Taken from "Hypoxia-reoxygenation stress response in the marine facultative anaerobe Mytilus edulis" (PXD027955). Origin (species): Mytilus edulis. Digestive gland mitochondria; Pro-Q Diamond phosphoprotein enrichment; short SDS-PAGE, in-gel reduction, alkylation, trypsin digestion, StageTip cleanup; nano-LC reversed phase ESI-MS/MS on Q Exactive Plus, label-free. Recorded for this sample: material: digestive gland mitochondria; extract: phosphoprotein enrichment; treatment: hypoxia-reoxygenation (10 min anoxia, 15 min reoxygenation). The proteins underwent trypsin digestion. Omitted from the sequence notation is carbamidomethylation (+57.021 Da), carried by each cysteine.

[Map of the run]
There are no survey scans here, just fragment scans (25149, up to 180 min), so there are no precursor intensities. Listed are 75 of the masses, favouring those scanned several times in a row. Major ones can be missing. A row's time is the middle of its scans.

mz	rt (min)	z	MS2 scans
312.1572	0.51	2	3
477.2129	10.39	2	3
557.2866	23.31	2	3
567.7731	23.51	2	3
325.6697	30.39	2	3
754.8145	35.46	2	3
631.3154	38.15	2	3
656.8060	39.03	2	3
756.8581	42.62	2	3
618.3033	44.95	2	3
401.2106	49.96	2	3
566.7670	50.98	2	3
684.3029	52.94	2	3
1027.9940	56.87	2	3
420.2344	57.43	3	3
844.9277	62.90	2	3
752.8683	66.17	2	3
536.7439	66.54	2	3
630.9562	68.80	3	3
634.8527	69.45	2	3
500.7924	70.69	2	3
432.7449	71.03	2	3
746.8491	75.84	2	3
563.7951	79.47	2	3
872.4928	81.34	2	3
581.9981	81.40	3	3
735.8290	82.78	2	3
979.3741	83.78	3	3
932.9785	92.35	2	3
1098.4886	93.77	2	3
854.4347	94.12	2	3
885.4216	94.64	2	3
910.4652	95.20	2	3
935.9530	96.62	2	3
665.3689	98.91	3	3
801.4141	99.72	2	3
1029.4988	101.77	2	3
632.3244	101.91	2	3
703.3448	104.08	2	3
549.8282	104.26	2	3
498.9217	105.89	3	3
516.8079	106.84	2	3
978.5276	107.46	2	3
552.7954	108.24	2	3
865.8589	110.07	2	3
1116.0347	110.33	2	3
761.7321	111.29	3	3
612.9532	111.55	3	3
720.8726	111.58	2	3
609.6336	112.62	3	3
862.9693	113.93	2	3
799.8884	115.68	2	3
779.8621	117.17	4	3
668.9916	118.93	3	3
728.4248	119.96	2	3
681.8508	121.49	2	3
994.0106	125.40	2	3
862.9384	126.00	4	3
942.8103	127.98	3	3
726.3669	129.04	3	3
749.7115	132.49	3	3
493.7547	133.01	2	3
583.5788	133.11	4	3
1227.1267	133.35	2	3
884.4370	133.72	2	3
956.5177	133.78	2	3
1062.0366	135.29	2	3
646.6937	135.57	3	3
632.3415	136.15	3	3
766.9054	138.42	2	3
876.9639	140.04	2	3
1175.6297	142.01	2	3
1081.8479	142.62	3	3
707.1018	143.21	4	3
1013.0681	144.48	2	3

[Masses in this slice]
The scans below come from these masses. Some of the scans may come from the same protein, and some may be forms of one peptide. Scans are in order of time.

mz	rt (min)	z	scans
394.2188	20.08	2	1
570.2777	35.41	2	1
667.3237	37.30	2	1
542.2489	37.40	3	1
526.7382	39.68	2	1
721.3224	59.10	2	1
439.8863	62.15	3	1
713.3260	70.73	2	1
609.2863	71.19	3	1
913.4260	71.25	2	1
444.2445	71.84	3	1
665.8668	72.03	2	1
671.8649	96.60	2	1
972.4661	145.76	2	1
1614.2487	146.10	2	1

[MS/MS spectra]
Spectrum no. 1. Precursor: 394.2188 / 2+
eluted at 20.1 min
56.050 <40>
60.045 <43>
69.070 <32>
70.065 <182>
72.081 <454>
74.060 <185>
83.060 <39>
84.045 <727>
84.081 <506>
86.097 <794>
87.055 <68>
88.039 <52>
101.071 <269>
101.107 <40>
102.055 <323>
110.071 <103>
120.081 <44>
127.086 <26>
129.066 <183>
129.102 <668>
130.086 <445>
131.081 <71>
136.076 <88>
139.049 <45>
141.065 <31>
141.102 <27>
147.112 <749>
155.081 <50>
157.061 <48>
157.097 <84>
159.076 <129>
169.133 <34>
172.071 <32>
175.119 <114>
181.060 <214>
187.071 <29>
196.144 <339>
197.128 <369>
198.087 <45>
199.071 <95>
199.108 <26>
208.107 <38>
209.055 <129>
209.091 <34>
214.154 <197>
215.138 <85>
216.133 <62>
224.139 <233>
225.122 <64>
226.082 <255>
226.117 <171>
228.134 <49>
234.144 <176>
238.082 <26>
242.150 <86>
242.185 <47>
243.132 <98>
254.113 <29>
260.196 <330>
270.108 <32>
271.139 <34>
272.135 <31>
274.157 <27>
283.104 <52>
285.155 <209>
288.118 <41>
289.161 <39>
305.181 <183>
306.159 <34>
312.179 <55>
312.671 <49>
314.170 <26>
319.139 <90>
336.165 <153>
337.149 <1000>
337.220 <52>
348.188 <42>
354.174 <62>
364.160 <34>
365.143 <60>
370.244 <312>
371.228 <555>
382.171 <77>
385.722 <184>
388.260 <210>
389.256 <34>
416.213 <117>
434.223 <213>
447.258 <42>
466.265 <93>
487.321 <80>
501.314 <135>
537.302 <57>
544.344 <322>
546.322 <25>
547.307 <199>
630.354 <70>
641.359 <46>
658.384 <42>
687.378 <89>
Ranking:
* ENGVQLK 99%
Protein: SEPT7 (MEDL_45425, A0A8S3TVI5)
Fragment assignments: immonium L/I = 86.097, y1 = 147.112, immonium E-18 = 84.045, y1-18 = 129.102, y3-17 = 371.228, immonium K-17 = 84.081, immonium V = 72.081, y1-17 = 130.086, y2 = 260.196, a1 = 102.055, y5 = 544.344, y3-18 = 370.244, immonium Q = 101.071, b2-18 = 226.082, int GVQ = 285.155, y4 = 487.321, b4-18 = 382.171, immonium N = 87.055, b3-18 = 283.104, y2-18 = 242.185, y6-17 = 641.359, y6 = 658.384, immonium K = 101.107, int NGV = 271.139

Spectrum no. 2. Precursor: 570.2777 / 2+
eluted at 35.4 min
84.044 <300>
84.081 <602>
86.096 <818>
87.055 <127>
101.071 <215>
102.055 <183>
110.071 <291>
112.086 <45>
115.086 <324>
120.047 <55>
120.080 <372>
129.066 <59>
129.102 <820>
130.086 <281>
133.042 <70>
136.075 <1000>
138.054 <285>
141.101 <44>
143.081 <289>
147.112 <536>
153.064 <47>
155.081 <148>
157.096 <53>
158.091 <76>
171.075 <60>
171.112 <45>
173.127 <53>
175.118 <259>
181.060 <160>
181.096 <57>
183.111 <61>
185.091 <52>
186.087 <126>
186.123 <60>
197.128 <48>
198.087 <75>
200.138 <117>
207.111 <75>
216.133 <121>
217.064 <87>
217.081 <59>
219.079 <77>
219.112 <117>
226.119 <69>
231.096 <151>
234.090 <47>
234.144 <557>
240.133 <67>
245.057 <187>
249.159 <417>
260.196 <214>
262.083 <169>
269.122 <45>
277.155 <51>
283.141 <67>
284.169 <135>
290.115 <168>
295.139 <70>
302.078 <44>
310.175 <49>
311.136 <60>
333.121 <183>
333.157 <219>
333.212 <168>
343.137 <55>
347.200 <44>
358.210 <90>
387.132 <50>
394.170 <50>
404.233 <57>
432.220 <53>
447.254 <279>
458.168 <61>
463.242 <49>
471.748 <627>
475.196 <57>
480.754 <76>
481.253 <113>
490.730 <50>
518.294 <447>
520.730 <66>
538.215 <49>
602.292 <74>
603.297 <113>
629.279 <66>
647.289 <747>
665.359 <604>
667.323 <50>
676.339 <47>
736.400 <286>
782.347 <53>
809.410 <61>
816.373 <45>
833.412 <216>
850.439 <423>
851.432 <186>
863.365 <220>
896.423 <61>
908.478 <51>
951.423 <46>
Ranking:
* AAM(+15.99)NAFANVSK 99%
Protein: VMP1 (MEDL_10030, A0A8S3QK27)
Fragment assignments: y1-18 = 129.102, y6 = 665.359, immonium K-17 = 84.081, y2 = 234.144, y1 = 147.112, y5 = 518.294, y8 = 850.439, immonium F = 120.080, a2 = 115.086, b2 = 143.081, y7 = 736.400, y1-17 = 130.086, y4 = 447.254, int NAF = 333.157, y8-17 = 833.412, int AM(+15.99)N = 333.121, y3 = 333.212, b3 = 290.115, immonium N = 87.055, y2-18 = 216.133, b3-64 = 226.119, b5-17 = 458.168, b5 = 475.196, int FANV = 432.220, b4-17 = 387.132, y9-17^2 = 490.730

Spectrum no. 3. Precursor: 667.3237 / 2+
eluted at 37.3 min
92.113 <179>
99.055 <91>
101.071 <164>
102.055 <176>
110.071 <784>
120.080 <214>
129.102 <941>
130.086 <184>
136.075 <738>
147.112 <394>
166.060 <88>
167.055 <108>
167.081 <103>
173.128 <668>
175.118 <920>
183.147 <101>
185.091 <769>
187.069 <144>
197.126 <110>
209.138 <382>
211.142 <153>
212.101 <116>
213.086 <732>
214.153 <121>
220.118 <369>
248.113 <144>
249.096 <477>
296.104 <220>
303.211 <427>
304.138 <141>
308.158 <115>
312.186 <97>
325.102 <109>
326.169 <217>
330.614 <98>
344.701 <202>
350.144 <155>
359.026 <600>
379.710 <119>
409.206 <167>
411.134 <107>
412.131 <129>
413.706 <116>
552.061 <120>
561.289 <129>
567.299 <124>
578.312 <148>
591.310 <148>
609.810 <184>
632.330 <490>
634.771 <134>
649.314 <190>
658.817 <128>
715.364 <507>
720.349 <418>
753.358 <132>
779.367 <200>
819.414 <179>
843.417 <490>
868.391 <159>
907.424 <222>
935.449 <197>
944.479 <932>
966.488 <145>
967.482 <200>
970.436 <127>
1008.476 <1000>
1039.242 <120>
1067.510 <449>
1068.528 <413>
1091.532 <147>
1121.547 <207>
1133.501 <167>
Ranking:
* DPLTQM(+15.99)AEEKR 99%
Protein: SEPT7 (MEDL_45425, A0A8S3TVI5)
Fragment assignments: y8 = 1008.476, y8-64 = 944.479, y1 = 175.118, a2 = 185.091, b2 = 213.086, y5 = 632.330, y2 = 303.211, y7 = 907.424, b3 = 326.169, y9 = 1121.547, y6 = 779.367, y10^2 = 609.810, immonium E = 102.055, b4-18 = 409.206, immonium Q = 101.071, y4 = 561.289, p-17^2 = 658.817, b3-18 = 308.158

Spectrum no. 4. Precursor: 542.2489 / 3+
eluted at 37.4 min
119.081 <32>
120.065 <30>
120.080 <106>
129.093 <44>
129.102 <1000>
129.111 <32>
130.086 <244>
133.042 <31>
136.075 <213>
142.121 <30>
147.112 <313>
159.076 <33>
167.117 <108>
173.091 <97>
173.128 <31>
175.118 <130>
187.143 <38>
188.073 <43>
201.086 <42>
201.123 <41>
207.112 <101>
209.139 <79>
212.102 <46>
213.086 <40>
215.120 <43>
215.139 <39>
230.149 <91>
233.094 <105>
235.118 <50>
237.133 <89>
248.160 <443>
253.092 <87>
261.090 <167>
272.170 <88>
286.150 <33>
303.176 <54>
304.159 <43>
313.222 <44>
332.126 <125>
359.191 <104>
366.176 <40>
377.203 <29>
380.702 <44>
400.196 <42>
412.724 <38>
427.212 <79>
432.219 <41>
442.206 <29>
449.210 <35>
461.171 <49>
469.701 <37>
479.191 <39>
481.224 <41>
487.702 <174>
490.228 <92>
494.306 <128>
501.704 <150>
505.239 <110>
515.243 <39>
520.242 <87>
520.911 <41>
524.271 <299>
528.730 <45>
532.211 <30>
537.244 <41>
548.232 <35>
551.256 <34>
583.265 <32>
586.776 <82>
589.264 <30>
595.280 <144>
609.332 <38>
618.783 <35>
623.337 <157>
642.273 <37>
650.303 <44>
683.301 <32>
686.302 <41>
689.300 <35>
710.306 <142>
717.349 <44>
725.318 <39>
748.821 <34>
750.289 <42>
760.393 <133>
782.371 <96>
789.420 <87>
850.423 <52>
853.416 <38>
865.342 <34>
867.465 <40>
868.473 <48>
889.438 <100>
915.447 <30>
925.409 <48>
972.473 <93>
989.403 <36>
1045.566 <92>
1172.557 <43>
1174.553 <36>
Ranking:
* KMEAEM(+15.99)EHVFETK 99%
Protein: SEPT7 (MEDL_45425, A0A8S3TVI5)
Fragment assignments: y1-18 = 129.102, y2 = 248.160, y1 = 147.112, y4 = 524.271, y1-17 = 130.086, y5 = 623.337, b8^2 = 501.704, y6 = 760.393, int MEA = 332.126, immonium F = 120.080, y3-18 = 359.191, y7 = 889.438, y8-64 = 972.473, y2-18 = 230.149, int MEAE = 461.171, y6^2 = 380.702, y10-64 = 1172.557, int EHV = 366.176, y10^2 = 618.783, y12^2 = 748.821, b7 = 865.342, y11^2 = 683.301, y9^2 = 583.265, b5 = 589.264, y3 = 377.203

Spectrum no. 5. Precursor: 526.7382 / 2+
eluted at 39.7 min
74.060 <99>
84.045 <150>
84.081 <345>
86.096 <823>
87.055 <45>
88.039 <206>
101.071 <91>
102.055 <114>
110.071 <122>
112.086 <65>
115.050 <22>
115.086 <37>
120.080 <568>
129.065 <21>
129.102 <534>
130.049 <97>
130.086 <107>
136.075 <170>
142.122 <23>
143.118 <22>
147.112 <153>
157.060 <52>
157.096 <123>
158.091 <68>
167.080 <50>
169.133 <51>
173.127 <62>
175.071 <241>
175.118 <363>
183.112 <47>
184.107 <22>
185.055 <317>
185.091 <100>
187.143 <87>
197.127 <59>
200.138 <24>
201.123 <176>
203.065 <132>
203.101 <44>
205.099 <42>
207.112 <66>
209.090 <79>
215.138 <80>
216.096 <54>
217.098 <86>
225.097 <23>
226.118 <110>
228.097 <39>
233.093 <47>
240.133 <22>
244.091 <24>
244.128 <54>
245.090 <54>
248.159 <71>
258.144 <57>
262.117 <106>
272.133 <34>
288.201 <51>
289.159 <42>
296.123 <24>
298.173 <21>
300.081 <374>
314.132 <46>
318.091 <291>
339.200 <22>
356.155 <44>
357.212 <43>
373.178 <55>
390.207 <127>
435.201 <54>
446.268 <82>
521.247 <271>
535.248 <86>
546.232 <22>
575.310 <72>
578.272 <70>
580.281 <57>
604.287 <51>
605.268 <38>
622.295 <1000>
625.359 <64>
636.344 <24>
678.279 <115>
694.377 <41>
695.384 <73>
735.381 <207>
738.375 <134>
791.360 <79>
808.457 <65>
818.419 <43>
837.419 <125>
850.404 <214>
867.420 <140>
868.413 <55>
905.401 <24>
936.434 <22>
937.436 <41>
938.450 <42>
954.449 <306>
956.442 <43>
Ranking: no reliable match

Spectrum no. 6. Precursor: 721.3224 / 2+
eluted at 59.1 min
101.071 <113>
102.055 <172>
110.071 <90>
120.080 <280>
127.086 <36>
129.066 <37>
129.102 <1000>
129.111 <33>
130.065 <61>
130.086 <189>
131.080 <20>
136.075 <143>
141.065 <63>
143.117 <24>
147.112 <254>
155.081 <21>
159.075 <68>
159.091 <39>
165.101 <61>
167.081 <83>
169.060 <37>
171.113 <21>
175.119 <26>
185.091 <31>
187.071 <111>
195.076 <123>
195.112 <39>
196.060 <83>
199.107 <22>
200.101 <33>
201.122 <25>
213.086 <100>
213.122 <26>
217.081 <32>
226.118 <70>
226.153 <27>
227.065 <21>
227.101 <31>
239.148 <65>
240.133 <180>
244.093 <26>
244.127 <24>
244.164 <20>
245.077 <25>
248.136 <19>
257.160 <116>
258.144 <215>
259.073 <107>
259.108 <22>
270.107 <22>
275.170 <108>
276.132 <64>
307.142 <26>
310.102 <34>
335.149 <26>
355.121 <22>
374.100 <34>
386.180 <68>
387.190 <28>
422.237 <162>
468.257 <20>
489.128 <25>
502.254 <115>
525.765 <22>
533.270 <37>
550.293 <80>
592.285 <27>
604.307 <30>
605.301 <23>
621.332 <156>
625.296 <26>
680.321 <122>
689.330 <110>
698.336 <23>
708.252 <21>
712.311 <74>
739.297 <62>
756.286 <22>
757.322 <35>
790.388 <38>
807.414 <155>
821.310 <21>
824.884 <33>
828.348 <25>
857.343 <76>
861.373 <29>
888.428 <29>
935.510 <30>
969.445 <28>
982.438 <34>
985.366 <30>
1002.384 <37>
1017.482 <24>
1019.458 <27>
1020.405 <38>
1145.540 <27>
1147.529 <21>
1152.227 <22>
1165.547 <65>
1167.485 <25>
Ranking:
* EM(+15.99)DDKWAQFQK 99%
Protein: SEPT7 (MEDL_45425, A0A8S3TVI5)
Fragment assignments: y1-18 = 129.102, immonium F = 120.080, y1 = 147.112, y2-17 = 258.144, y1-17 = 130.086, a1 = 102.055, y3 = 422.237, y5 = 621.332, y6 = 807.414, y2-18 = 257.160, immonium Q = 101.071, y2 = 275.170, b2-18 = 259.073, b2-64 = 213.086, y4 = 550.293, p-18^2 = 712.311, int WAQ = 386.180, y9 = 1165.547, immonium W = 159.091, b8 = 1020.405, y6-17 = 790.388, y4-17 = 533.270, b8-18 = 1002.384, b3-18 = 374.100, y5-17 = 604.307, y7 = 935.510, b4-18 = 489.128, b9 = 1167.485, b7-64 = 828.348, y8^2 = 525.765, b6 = 821.310, y7^2 = 468.257

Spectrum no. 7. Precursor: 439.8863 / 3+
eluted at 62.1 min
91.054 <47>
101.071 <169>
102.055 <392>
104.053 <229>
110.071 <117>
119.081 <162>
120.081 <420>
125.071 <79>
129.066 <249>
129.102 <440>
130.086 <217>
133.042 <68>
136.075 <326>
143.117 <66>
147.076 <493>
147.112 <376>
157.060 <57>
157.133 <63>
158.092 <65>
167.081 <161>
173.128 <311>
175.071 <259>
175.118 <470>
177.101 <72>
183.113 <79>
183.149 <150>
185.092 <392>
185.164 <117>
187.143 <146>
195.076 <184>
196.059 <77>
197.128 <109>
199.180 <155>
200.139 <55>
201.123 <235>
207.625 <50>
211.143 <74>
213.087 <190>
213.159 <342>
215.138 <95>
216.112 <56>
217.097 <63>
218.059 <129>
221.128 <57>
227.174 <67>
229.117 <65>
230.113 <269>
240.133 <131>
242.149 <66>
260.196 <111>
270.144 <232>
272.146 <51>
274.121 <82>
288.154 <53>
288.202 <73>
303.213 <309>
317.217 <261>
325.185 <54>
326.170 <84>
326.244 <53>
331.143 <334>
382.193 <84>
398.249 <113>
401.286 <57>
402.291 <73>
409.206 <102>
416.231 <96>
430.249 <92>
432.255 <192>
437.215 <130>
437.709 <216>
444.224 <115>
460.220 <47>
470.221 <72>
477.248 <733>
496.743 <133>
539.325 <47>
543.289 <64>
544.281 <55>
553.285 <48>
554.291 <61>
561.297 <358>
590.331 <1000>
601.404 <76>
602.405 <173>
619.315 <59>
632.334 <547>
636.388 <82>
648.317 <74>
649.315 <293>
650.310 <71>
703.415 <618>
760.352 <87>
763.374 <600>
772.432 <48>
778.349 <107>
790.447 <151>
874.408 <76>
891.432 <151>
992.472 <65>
Against scan 3, this peptide measures about 16.00 Da lighter. Recurring here: that scan's b2, b3, y1, y2, y4 and y5. Shifted by that mass: scan 3's y6 to 763.374, y7 to 891.432, y8 to 992.472.
Ranking:
* DPLTQMAEEKR 99%
Protein: SEPT7 (MEDL_45425, A0A8S3TVI5)
Fragment assignments: y6 = 763.374, y5 = 632.334, y1 = 175.118, immonium E = 102.055, a2 = 185.092, y4 = 561.297, int QMA = 331.143, y2 = 303.213, immonium M = 104.053, y7-17^2 = 437.709, y3 = 432.255, b2 = 213.087, b2-18 = 195.076, immonium Q = 101.071, y7 = 891.432, y8^2 = 496.743, y7-18^2 = 437.215, b4-18 = 409.206, b3 = 326.170, y6^2 = 382.193, y7-17 = 874.408, y8 = 992.472, y1-17 = 158.092, y4-18 = 543.289, y4-18^2 = 272.146, y3-18^2 = 207.625, y9^2 = 553.285

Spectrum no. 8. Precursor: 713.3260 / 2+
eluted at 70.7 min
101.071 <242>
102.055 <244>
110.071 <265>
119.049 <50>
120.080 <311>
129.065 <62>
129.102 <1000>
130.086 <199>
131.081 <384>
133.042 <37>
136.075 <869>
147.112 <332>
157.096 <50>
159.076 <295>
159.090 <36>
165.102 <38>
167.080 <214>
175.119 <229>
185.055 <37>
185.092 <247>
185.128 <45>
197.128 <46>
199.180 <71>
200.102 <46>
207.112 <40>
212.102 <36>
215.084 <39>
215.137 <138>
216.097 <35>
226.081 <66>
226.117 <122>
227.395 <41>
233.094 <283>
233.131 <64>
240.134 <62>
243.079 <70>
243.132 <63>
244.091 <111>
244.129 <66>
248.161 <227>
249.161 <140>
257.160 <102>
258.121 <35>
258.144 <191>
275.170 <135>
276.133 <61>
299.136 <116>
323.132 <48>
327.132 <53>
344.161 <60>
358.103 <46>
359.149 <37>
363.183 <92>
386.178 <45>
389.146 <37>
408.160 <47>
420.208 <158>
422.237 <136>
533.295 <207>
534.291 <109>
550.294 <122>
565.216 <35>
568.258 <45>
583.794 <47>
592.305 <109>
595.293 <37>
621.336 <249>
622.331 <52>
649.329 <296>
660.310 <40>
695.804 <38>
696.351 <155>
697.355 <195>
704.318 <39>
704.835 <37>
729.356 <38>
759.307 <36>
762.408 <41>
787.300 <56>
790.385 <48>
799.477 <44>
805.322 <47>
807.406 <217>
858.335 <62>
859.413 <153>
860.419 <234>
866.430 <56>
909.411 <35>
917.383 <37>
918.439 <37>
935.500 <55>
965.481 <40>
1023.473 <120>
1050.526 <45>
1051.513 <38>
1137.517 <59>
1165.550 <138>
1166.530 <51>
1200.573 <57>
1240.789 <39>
Against scan 6, this peptide measures about 15.99 Da lighter. Recurring here: scan 6's y1, y2, y3, y4, y5, y6, y7 and y9. Moved by the same mass: scan 6's b6 to 805.322.
Ranking:
* EMDDKWAQFQK 99%
Protein: SEPT7 (MEDL_45425, A0A8S3TVI5)
Fragment assignments: y1-18 = 129.102, y1 = 147.112, immonium F = 120.080, a2 = 233.094, y5 = 621.336, a1 = 102.055, immonium Q = 101.071, y6 = 807.406, y1-17 = 130.086, y2-17 = 258.144, y9 = 1165.550, y3 = 422.237, y2 = 275.170, y4 = 550.294, y2-18 = 257.160, b2-18 = 243.079, b7-18 = 858.335, b6-18 = 787.300, y7 = 935.500, y6-17 = 790.385, b6 = 805.322, b3-18 = 358.103, int WAQ = 386.178, y8 = 1050.526, p-18^2 = 704.318, immonium W = 159.090

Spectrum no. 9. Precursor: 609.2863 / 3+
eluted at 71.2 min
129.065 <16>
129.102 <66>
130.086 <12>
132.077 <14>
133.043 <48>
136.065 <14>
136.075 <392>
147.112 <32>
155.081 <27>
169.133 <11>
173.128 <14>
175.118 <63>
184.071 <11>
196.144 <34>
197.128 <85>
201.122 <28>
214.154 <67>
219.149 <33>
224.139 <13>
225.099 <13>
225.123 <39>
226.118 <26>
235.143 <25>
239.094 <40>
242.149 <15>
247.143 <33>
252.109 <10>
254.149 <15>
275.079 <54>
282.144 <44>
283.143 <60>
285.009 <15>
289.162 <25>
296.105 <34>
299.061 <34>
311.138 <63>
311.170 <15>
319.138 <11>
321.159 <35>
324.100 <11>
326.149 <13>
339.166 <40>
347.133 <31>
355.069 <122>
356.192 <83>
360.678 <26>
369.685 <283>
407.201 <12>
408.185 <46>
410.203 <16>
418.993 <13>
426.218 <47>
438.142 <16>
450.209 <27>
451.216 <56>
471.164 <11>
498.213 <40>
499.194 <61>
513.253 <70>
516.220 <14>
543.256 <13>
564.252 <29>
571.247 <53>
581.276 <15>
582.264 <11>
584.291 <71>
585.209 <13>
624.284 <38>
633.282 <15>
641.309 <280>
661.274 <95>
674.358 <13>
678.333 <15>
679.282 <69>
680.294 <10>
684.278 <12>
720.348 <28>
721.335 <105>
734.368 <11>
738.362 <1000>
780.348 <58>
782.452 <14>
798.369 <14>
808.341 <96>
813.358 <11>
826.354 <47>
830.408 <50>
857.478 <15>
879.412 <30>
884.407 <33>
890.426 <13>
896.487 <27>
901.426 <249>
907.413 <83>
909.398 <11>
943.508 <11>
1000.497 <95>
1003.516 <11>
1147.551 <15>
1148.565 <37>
Ranking:
* QLGGCYFVYPGASHNR 99%
Protein: SAMHD1 (MEDL_7846, A0A8S3QB90)
Fragment assignments: y7 = 738.362, immonium Y = 136.075, y7^2 = 369.685, y6 = 641.309, y8 = 901.426, y7-17 = 721.335, b7-18 = 808.341, y9 = 1000.497, b6-18 = 661.274, b4 = 356.192, b8-18 = 907.413, y5 = 584.291, y4 = 513.253, b6 = 679.282, a2 = 214.154, y1 = 175.118, int YF = 311.138, b5-17 = 499.194, int YF-28 = 283.143, y8^2 = 451.216, int GGC = 275.079, immonium C(cam) = 133.043, y3 = 426.218, b7 = 826.354, b3-17 = 282.144, b4-17 = 339.166, b5-18 = 498.213, b2-17 = 225.123, y6-17 = 624.284, y6^2 = 321.159, int CY-28 = 296.105, int FV-28 = 219.149, int FV = 247.143, y8-17 = 884.407, int PGASHN = 564.252, y7-18 = 720.348, int PGASH = 450.209, int PG = 155.081, y7-18^2 = 360.678, int PGA = 226.118, y2 = 289.162, int GGCY = 438.142, int GA = 129.065, int YFV = 410.203, b2 = 242.149, y10 = 1147.551, b5 = 516.220, int SH = 225.099, b2-18 = 224.139, int CY = 324.100, int HN = 252.109

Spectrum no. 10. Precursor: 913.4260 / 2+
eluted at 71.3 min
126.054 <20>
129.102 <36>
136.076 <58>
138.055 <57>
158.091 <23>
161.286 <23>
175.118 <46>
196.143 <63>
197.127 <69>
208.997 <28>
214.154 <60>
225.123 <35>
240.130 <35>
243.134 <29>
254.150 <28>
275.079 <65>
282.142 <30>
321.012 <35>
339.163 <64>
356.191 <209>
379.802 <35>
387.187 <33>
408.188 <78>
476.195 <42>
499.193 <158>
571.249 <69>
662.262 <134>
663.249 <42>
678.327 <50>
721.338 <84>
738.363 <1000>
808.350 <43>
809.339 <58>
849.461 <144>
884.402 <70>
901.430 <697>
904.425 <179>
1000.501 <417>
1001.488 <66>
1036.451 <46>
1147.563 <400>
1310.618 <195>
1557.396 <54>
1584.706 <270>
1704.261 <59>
Same neutral mass as scan 9, in a different charge state and at about the same time. Shared peaks include scan 9's b4, y1, y7, y8, y9 and y10.
Ranking:
* QLGGCYFVYPGASHNR 99%
Protein: SAMHD1 (MEDL_7846, A0A8S3QB90)
Fragment assignments: y7 = 738.363, y8 = 901.430, y9 = 1000.501, y10 = 1147.563, y14 = 1584.706, b4 = 356.191, y11 = 1310.618, p-18^2 = 904.425, b5-17 = 499.193, b6-17 = 662.262, y7-17 = 721.338, y8-17 = 884.402, int GGC = 275.079, b4-17 = 339.163, a2 = 214.154, immonium Y = 136.076, b7-17 = 809.339, y1 = 175.118, b7-18 = 808.350, b2-17 = 225.123, b3-17 = 282.142, y1-17 = 158.091

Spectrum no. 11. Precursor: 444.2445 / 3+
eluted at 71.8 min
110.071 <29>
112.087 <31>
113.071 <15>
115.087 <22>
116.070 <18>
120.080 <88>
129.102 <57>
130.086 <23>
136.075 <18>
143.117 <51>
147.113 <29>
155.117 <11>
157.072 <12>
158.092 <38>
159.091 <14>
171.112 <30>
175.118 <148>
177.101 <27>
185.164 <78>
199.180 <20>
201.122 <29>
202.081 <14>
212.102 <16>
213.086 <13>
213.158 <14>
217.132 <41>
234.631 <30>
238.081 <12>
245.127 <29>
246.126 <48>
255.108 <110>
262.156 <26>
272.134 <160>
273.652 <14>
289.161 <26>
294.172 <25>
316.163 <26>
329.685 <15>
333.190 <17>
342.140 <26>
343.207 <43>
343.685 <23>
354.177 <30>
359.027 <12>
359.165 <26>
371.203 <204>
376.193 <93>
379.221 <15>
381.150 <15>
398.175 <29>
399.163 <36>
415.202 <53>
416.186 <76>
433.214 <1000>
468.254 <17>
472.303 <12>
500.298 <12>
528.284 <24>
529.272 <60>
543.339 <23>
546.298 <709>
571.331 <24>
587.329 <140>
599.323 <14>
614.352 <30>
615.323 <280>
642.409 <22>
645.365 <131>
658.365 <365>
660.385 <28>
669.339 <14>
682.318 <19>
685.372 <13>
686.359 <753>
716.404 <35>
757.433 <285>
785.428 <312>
Ranking:
* DRVPFAVIGSNR 99%
Protein: SEPT7 (MEDL_45425, A0A8S3TVI5)
Fragment assignments: y4 = 433.214, b6 = 686.359, y5 = 546.298, a6 = 658.365, b7 = 785.428, a7 = 757.433, b5 = 615.323, b3 = 371.203, b2 = 272.134, y1 = 175.118, a5 = 587.329, y6 = 645.365, b2-17 = 255.108, y3 = 376.193, immonium F = 120.080, int VI-28 = 185.164, y4-17 = 416.186, y5-17 = 529.272, y4-18 = 415.202, int AV-28 = 143.117, a3 = 343.207, int PF-28 = 217.132, y1-17 = 158.092, y7 = 716.404, immonium R-17 = 112.087, b3-17 = 354.177, b4^2 = 234.631, int AV = 171.112, int PF = 245.127, b3-18^2 = 177.101, int PFA = 316.163, y3-17 = 359.165, y2 = 289.161, y5-18 = 528.284, b6^2 = 343.685, b4 = 468.254, int VI = 213.158, b6-17 = 669.339, y5^2 = 273.652, int SN = 202.081, int RVPF = 500.298

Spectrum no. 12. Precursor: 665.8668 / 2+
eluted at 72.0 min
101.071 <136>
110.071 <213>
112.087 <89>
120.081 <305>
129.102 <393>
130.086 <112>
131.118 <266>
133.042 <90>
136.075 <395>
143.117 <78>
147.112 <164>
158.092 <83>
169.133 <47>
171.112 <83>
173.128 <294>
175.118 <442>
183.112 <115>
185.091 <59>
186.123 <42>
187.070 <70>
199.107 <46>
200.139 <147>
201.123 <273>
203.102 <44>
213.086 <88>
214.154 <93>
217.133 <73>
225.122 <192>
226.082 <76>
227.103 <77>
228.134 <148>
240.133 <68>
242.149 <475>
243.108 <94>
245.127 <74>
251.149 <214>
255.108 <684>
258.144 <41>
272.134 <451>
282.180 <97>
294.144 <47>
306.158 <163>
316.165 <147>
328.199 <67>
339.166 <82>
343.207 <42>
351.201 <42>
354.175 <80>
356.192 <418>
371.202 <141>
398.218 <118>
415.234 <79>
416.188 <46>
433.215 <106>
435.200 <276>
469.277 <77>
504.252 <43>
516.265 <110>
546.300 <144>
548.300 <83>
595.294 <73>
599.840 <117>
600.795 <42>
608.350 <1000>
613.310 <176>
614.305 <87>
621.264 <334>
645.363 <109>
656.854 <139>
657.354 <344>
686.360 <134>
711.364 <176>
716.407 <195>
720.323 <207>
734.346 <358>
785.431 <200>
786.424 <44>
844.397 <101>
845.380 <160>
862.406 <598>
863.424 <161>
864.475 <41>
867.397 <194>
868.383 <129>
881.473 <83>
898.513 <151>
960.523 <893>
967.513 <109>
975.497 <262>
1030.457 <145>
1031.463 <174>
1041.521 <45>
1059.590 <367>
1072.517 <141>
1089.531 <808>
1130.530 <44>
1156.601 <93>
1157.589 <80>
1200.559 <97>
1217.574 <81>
Same neutral mass as scan 11, at another charge and at about the same time. Shared peaks include scan 11's b3, b6, b7, y1, y4, y5, y6 and y7.
Ranking:
* DRVPFAVIGSNR 99%
Protein: SEPT7 (MEDL_45425, A0A8S3TVI5)
Fragment assignments: y11^2 = 608.350, y9 = 960.523, b2-17 = 255.108, b2 = 272.134, y1 = 175.118, y10 = 1059.590, p-17^2 = 657.354, immonium F = 120.081, b7 = 785.431, y7 = 716.407, b8 = 898.513, int PFA = 316.165, y5 = 546.300, b3 = 371.202, p-18^2 = 656.854, b6 = 686.360, y11-17^2 = 599.840, y6 = 645.363, y4 = 433.215, b11 = 1156.601, immonium R-17 = 112.087, y1-17 = 158.092, b3-17 = 354.175, int VPFA = 415.234, int IGS-18 = 240.133, y4-17 = 416.188, a3 = 343.207, int IGS = 258.144
Likely co-fragmented peptide: IQNIQIADEMR (2+, m/z 665.84): b2 = 242.149, y2 = 306.158, b3 = 356.192, y3 = 435.200, b4 = 469.277, y5 = 621.264, y6 = 734.346, y7 = 862.406, y8 = 975.497, y9 = 1089.531

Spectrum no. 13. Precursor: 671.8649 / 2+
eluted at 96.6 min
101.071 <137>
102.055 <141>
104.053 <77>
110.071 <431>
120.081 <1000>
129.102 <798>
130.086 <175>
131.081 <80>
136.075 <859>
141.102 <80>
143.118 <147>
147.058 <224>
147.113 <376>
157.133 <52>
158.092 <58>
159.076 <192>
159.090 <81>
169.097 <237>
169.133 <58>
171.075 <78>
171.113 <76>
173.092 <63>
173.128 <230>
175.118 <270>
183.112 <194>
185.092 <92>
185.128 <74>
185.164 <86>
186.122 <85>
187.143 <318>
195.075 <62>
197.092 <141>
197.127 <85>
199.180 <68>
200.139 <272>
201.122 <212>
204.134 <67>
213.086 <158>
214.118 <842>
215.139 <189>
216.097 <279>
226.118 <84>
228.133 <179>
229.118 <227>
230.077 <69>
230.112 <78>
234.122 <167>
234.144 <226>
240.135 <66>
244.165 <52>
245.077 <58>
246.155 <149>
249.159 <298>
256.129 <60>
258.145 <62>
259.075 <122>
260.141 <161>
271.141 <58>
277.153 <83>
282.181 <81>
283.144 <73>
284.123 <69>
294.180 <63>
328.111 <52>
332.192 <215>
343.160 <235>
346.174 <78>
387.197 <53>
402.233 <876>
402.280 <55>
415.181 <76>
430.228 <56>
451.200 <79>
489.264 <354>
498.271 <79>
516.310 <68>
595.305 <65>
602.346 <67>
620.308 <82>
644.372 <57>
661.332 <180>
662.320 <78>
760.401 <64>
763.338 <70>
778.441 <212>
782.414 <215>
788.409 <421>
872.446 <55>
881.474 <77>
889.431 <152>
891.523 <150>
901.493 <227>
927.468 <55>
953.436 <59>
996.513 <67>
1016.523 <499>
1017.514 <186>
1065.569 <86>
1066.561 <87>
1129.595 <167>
Ranking:
* VNIDLDALSPASK 99%
Protein: Epsin-1,ENTH domain-containing protein C794.11c,Epsin,ENTH domain-containing protein 1,Epsin-2,Epsin-3,Clathrin interactor 1 (MEDL_34640, A0A8S3SKC7)
Fragment assignments: y4 = 402.233, b2 = 214.118, y1-18 = 129.102, y10 = 1016.523, y8 = 788.409, y1 = 147.113, y5 = 489.264, int NID = 343.160, y9 = 901.493, y2 = 234.144, y1-17 = 130.086, y11 = 1129.595, b2-17 = 197.092, a2 = 186.122, int DLDA = 415.181, y6 = 602.346, int SPA = 256.129

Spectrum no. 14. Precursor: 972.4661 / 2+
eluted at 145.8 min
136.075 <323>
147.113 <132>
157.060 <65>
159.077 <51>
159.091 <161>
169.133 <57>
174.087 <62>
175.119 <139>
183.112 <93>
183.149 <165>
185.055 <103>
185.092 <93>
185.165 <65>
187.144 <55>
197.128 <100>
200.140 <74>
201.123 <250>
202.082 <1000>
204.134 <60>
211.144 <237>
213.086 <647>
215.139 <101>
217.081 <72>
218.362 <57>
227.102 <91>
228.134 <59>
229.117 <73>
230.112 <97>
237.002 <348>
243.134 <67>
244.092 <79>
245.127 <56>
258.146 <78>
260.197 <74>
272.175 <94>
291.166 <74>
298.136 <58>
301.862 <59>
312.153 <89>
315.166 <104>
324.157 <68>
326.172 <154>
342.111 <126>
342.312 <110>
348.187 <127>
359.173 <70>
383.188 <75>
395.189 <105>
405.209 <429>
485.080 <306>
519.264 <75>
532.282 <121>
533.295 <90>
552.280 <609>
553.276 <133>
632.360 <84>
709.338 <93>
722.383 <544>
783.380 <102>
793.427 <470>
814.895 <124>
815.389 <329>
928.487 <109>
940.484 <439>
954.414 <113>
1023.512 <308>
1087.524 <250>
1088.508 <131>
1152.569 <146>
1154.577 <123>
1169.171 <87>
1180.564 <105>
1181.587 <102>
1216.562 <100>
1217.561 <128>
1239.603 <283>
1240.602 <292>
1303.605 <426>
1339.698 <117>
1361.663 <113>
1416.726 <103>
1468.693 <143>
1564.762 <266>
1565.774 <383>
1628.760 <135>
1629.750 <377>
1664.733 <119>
Ranking: unassigned

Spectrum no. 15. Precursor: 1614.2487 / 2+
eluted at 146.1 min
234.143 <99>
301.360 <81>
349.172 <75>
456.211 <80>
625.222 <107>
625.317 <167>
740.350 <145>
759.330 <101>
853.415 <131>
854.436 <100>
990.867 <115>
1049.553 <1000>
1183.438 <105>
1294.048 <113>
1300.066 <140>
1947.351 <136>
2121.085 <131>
Ranking:
* LTTVDTPGFGDAVDNSNCWQPVIDYIDSK 60%
Protein: SEPT7 (MEDL_45425, A0A8S3TVI5), if the peptide is right
Fragment assignments: y9 = 1049.553, y5 = 625.317, y6 = 740.350, y7 = 853.415, y2 = 234.143, y3 = 349.172

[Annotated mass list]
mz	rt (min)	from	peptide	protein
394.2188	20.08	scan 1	ENGVQLK	SEPT7 (A0A8S3TVI5)
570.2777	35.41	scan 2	AAM(+15.99)NAFANVSK	VMP1 (A0A8S3QK27)
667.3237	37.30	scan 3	DPLTQM(+15.99)AEEKR	SEPT7 (A0A8S3TVI5)
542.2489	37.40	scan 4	KMEAEM(+15.99)EHVFETK	SEPT7 (A0A8S3TVI5)
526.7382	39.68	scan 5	unlabelled	-
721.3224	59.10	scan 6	EM(+15.99)DDKWAQFQK	SEPT7 (A0A8S3TVI5)
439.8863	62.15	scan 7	DPLTQMAEEKR	SEPT7 (A0A8S3TVI5)
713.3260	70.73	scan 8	EMDDKWAQFQK	SEPT7 (A0A8S3TVI5)
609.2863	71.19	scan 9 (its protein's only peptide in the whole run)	QLGGCYFVYPGASHNR	SAMHD1 (A0A8S3QB90) (rests on one peptide)
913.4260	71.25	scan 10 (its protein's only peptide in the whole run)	QLGGCYFVYPGASHNR	SAMHD1 (A0A8S3QB90) (rests on one peptide)
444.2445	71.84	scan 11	DRVPFAVIGSNR	SEPT7 (A0A8S3TVI5)
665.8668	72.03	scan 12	DRVPFAVIGSNR	SEPT7 (A0A8S3TVI5)
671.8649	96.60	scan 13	VNIDLDALSPASK	Epsin-1,ENTH domain-containing protein C794.11c,Epsin,ENTH domain-containing protein 1,Epsin-2,Epsin-3,Clathrin interactor 1 (A0A8S3SKC7)
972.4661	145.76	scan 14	unlabelled	-
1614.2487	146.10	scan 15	LTTVDTPGFGDAVDNSNCWQPVIDYIDSK (uncertain)	SEPT7 (A0A8S3TVI5), if the peptide is right

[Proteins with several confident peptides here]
- Scans 1, 3, 4, 6, 7, 8, 11 and 12: 5 peptides of SEPT7 (MEDL_45425, A0A8S3TVI5). These scans cover residues 293-299, 433-444, 523-533, 541-553 and 585-595 of its 625 residues. Scan 15 may belong here too.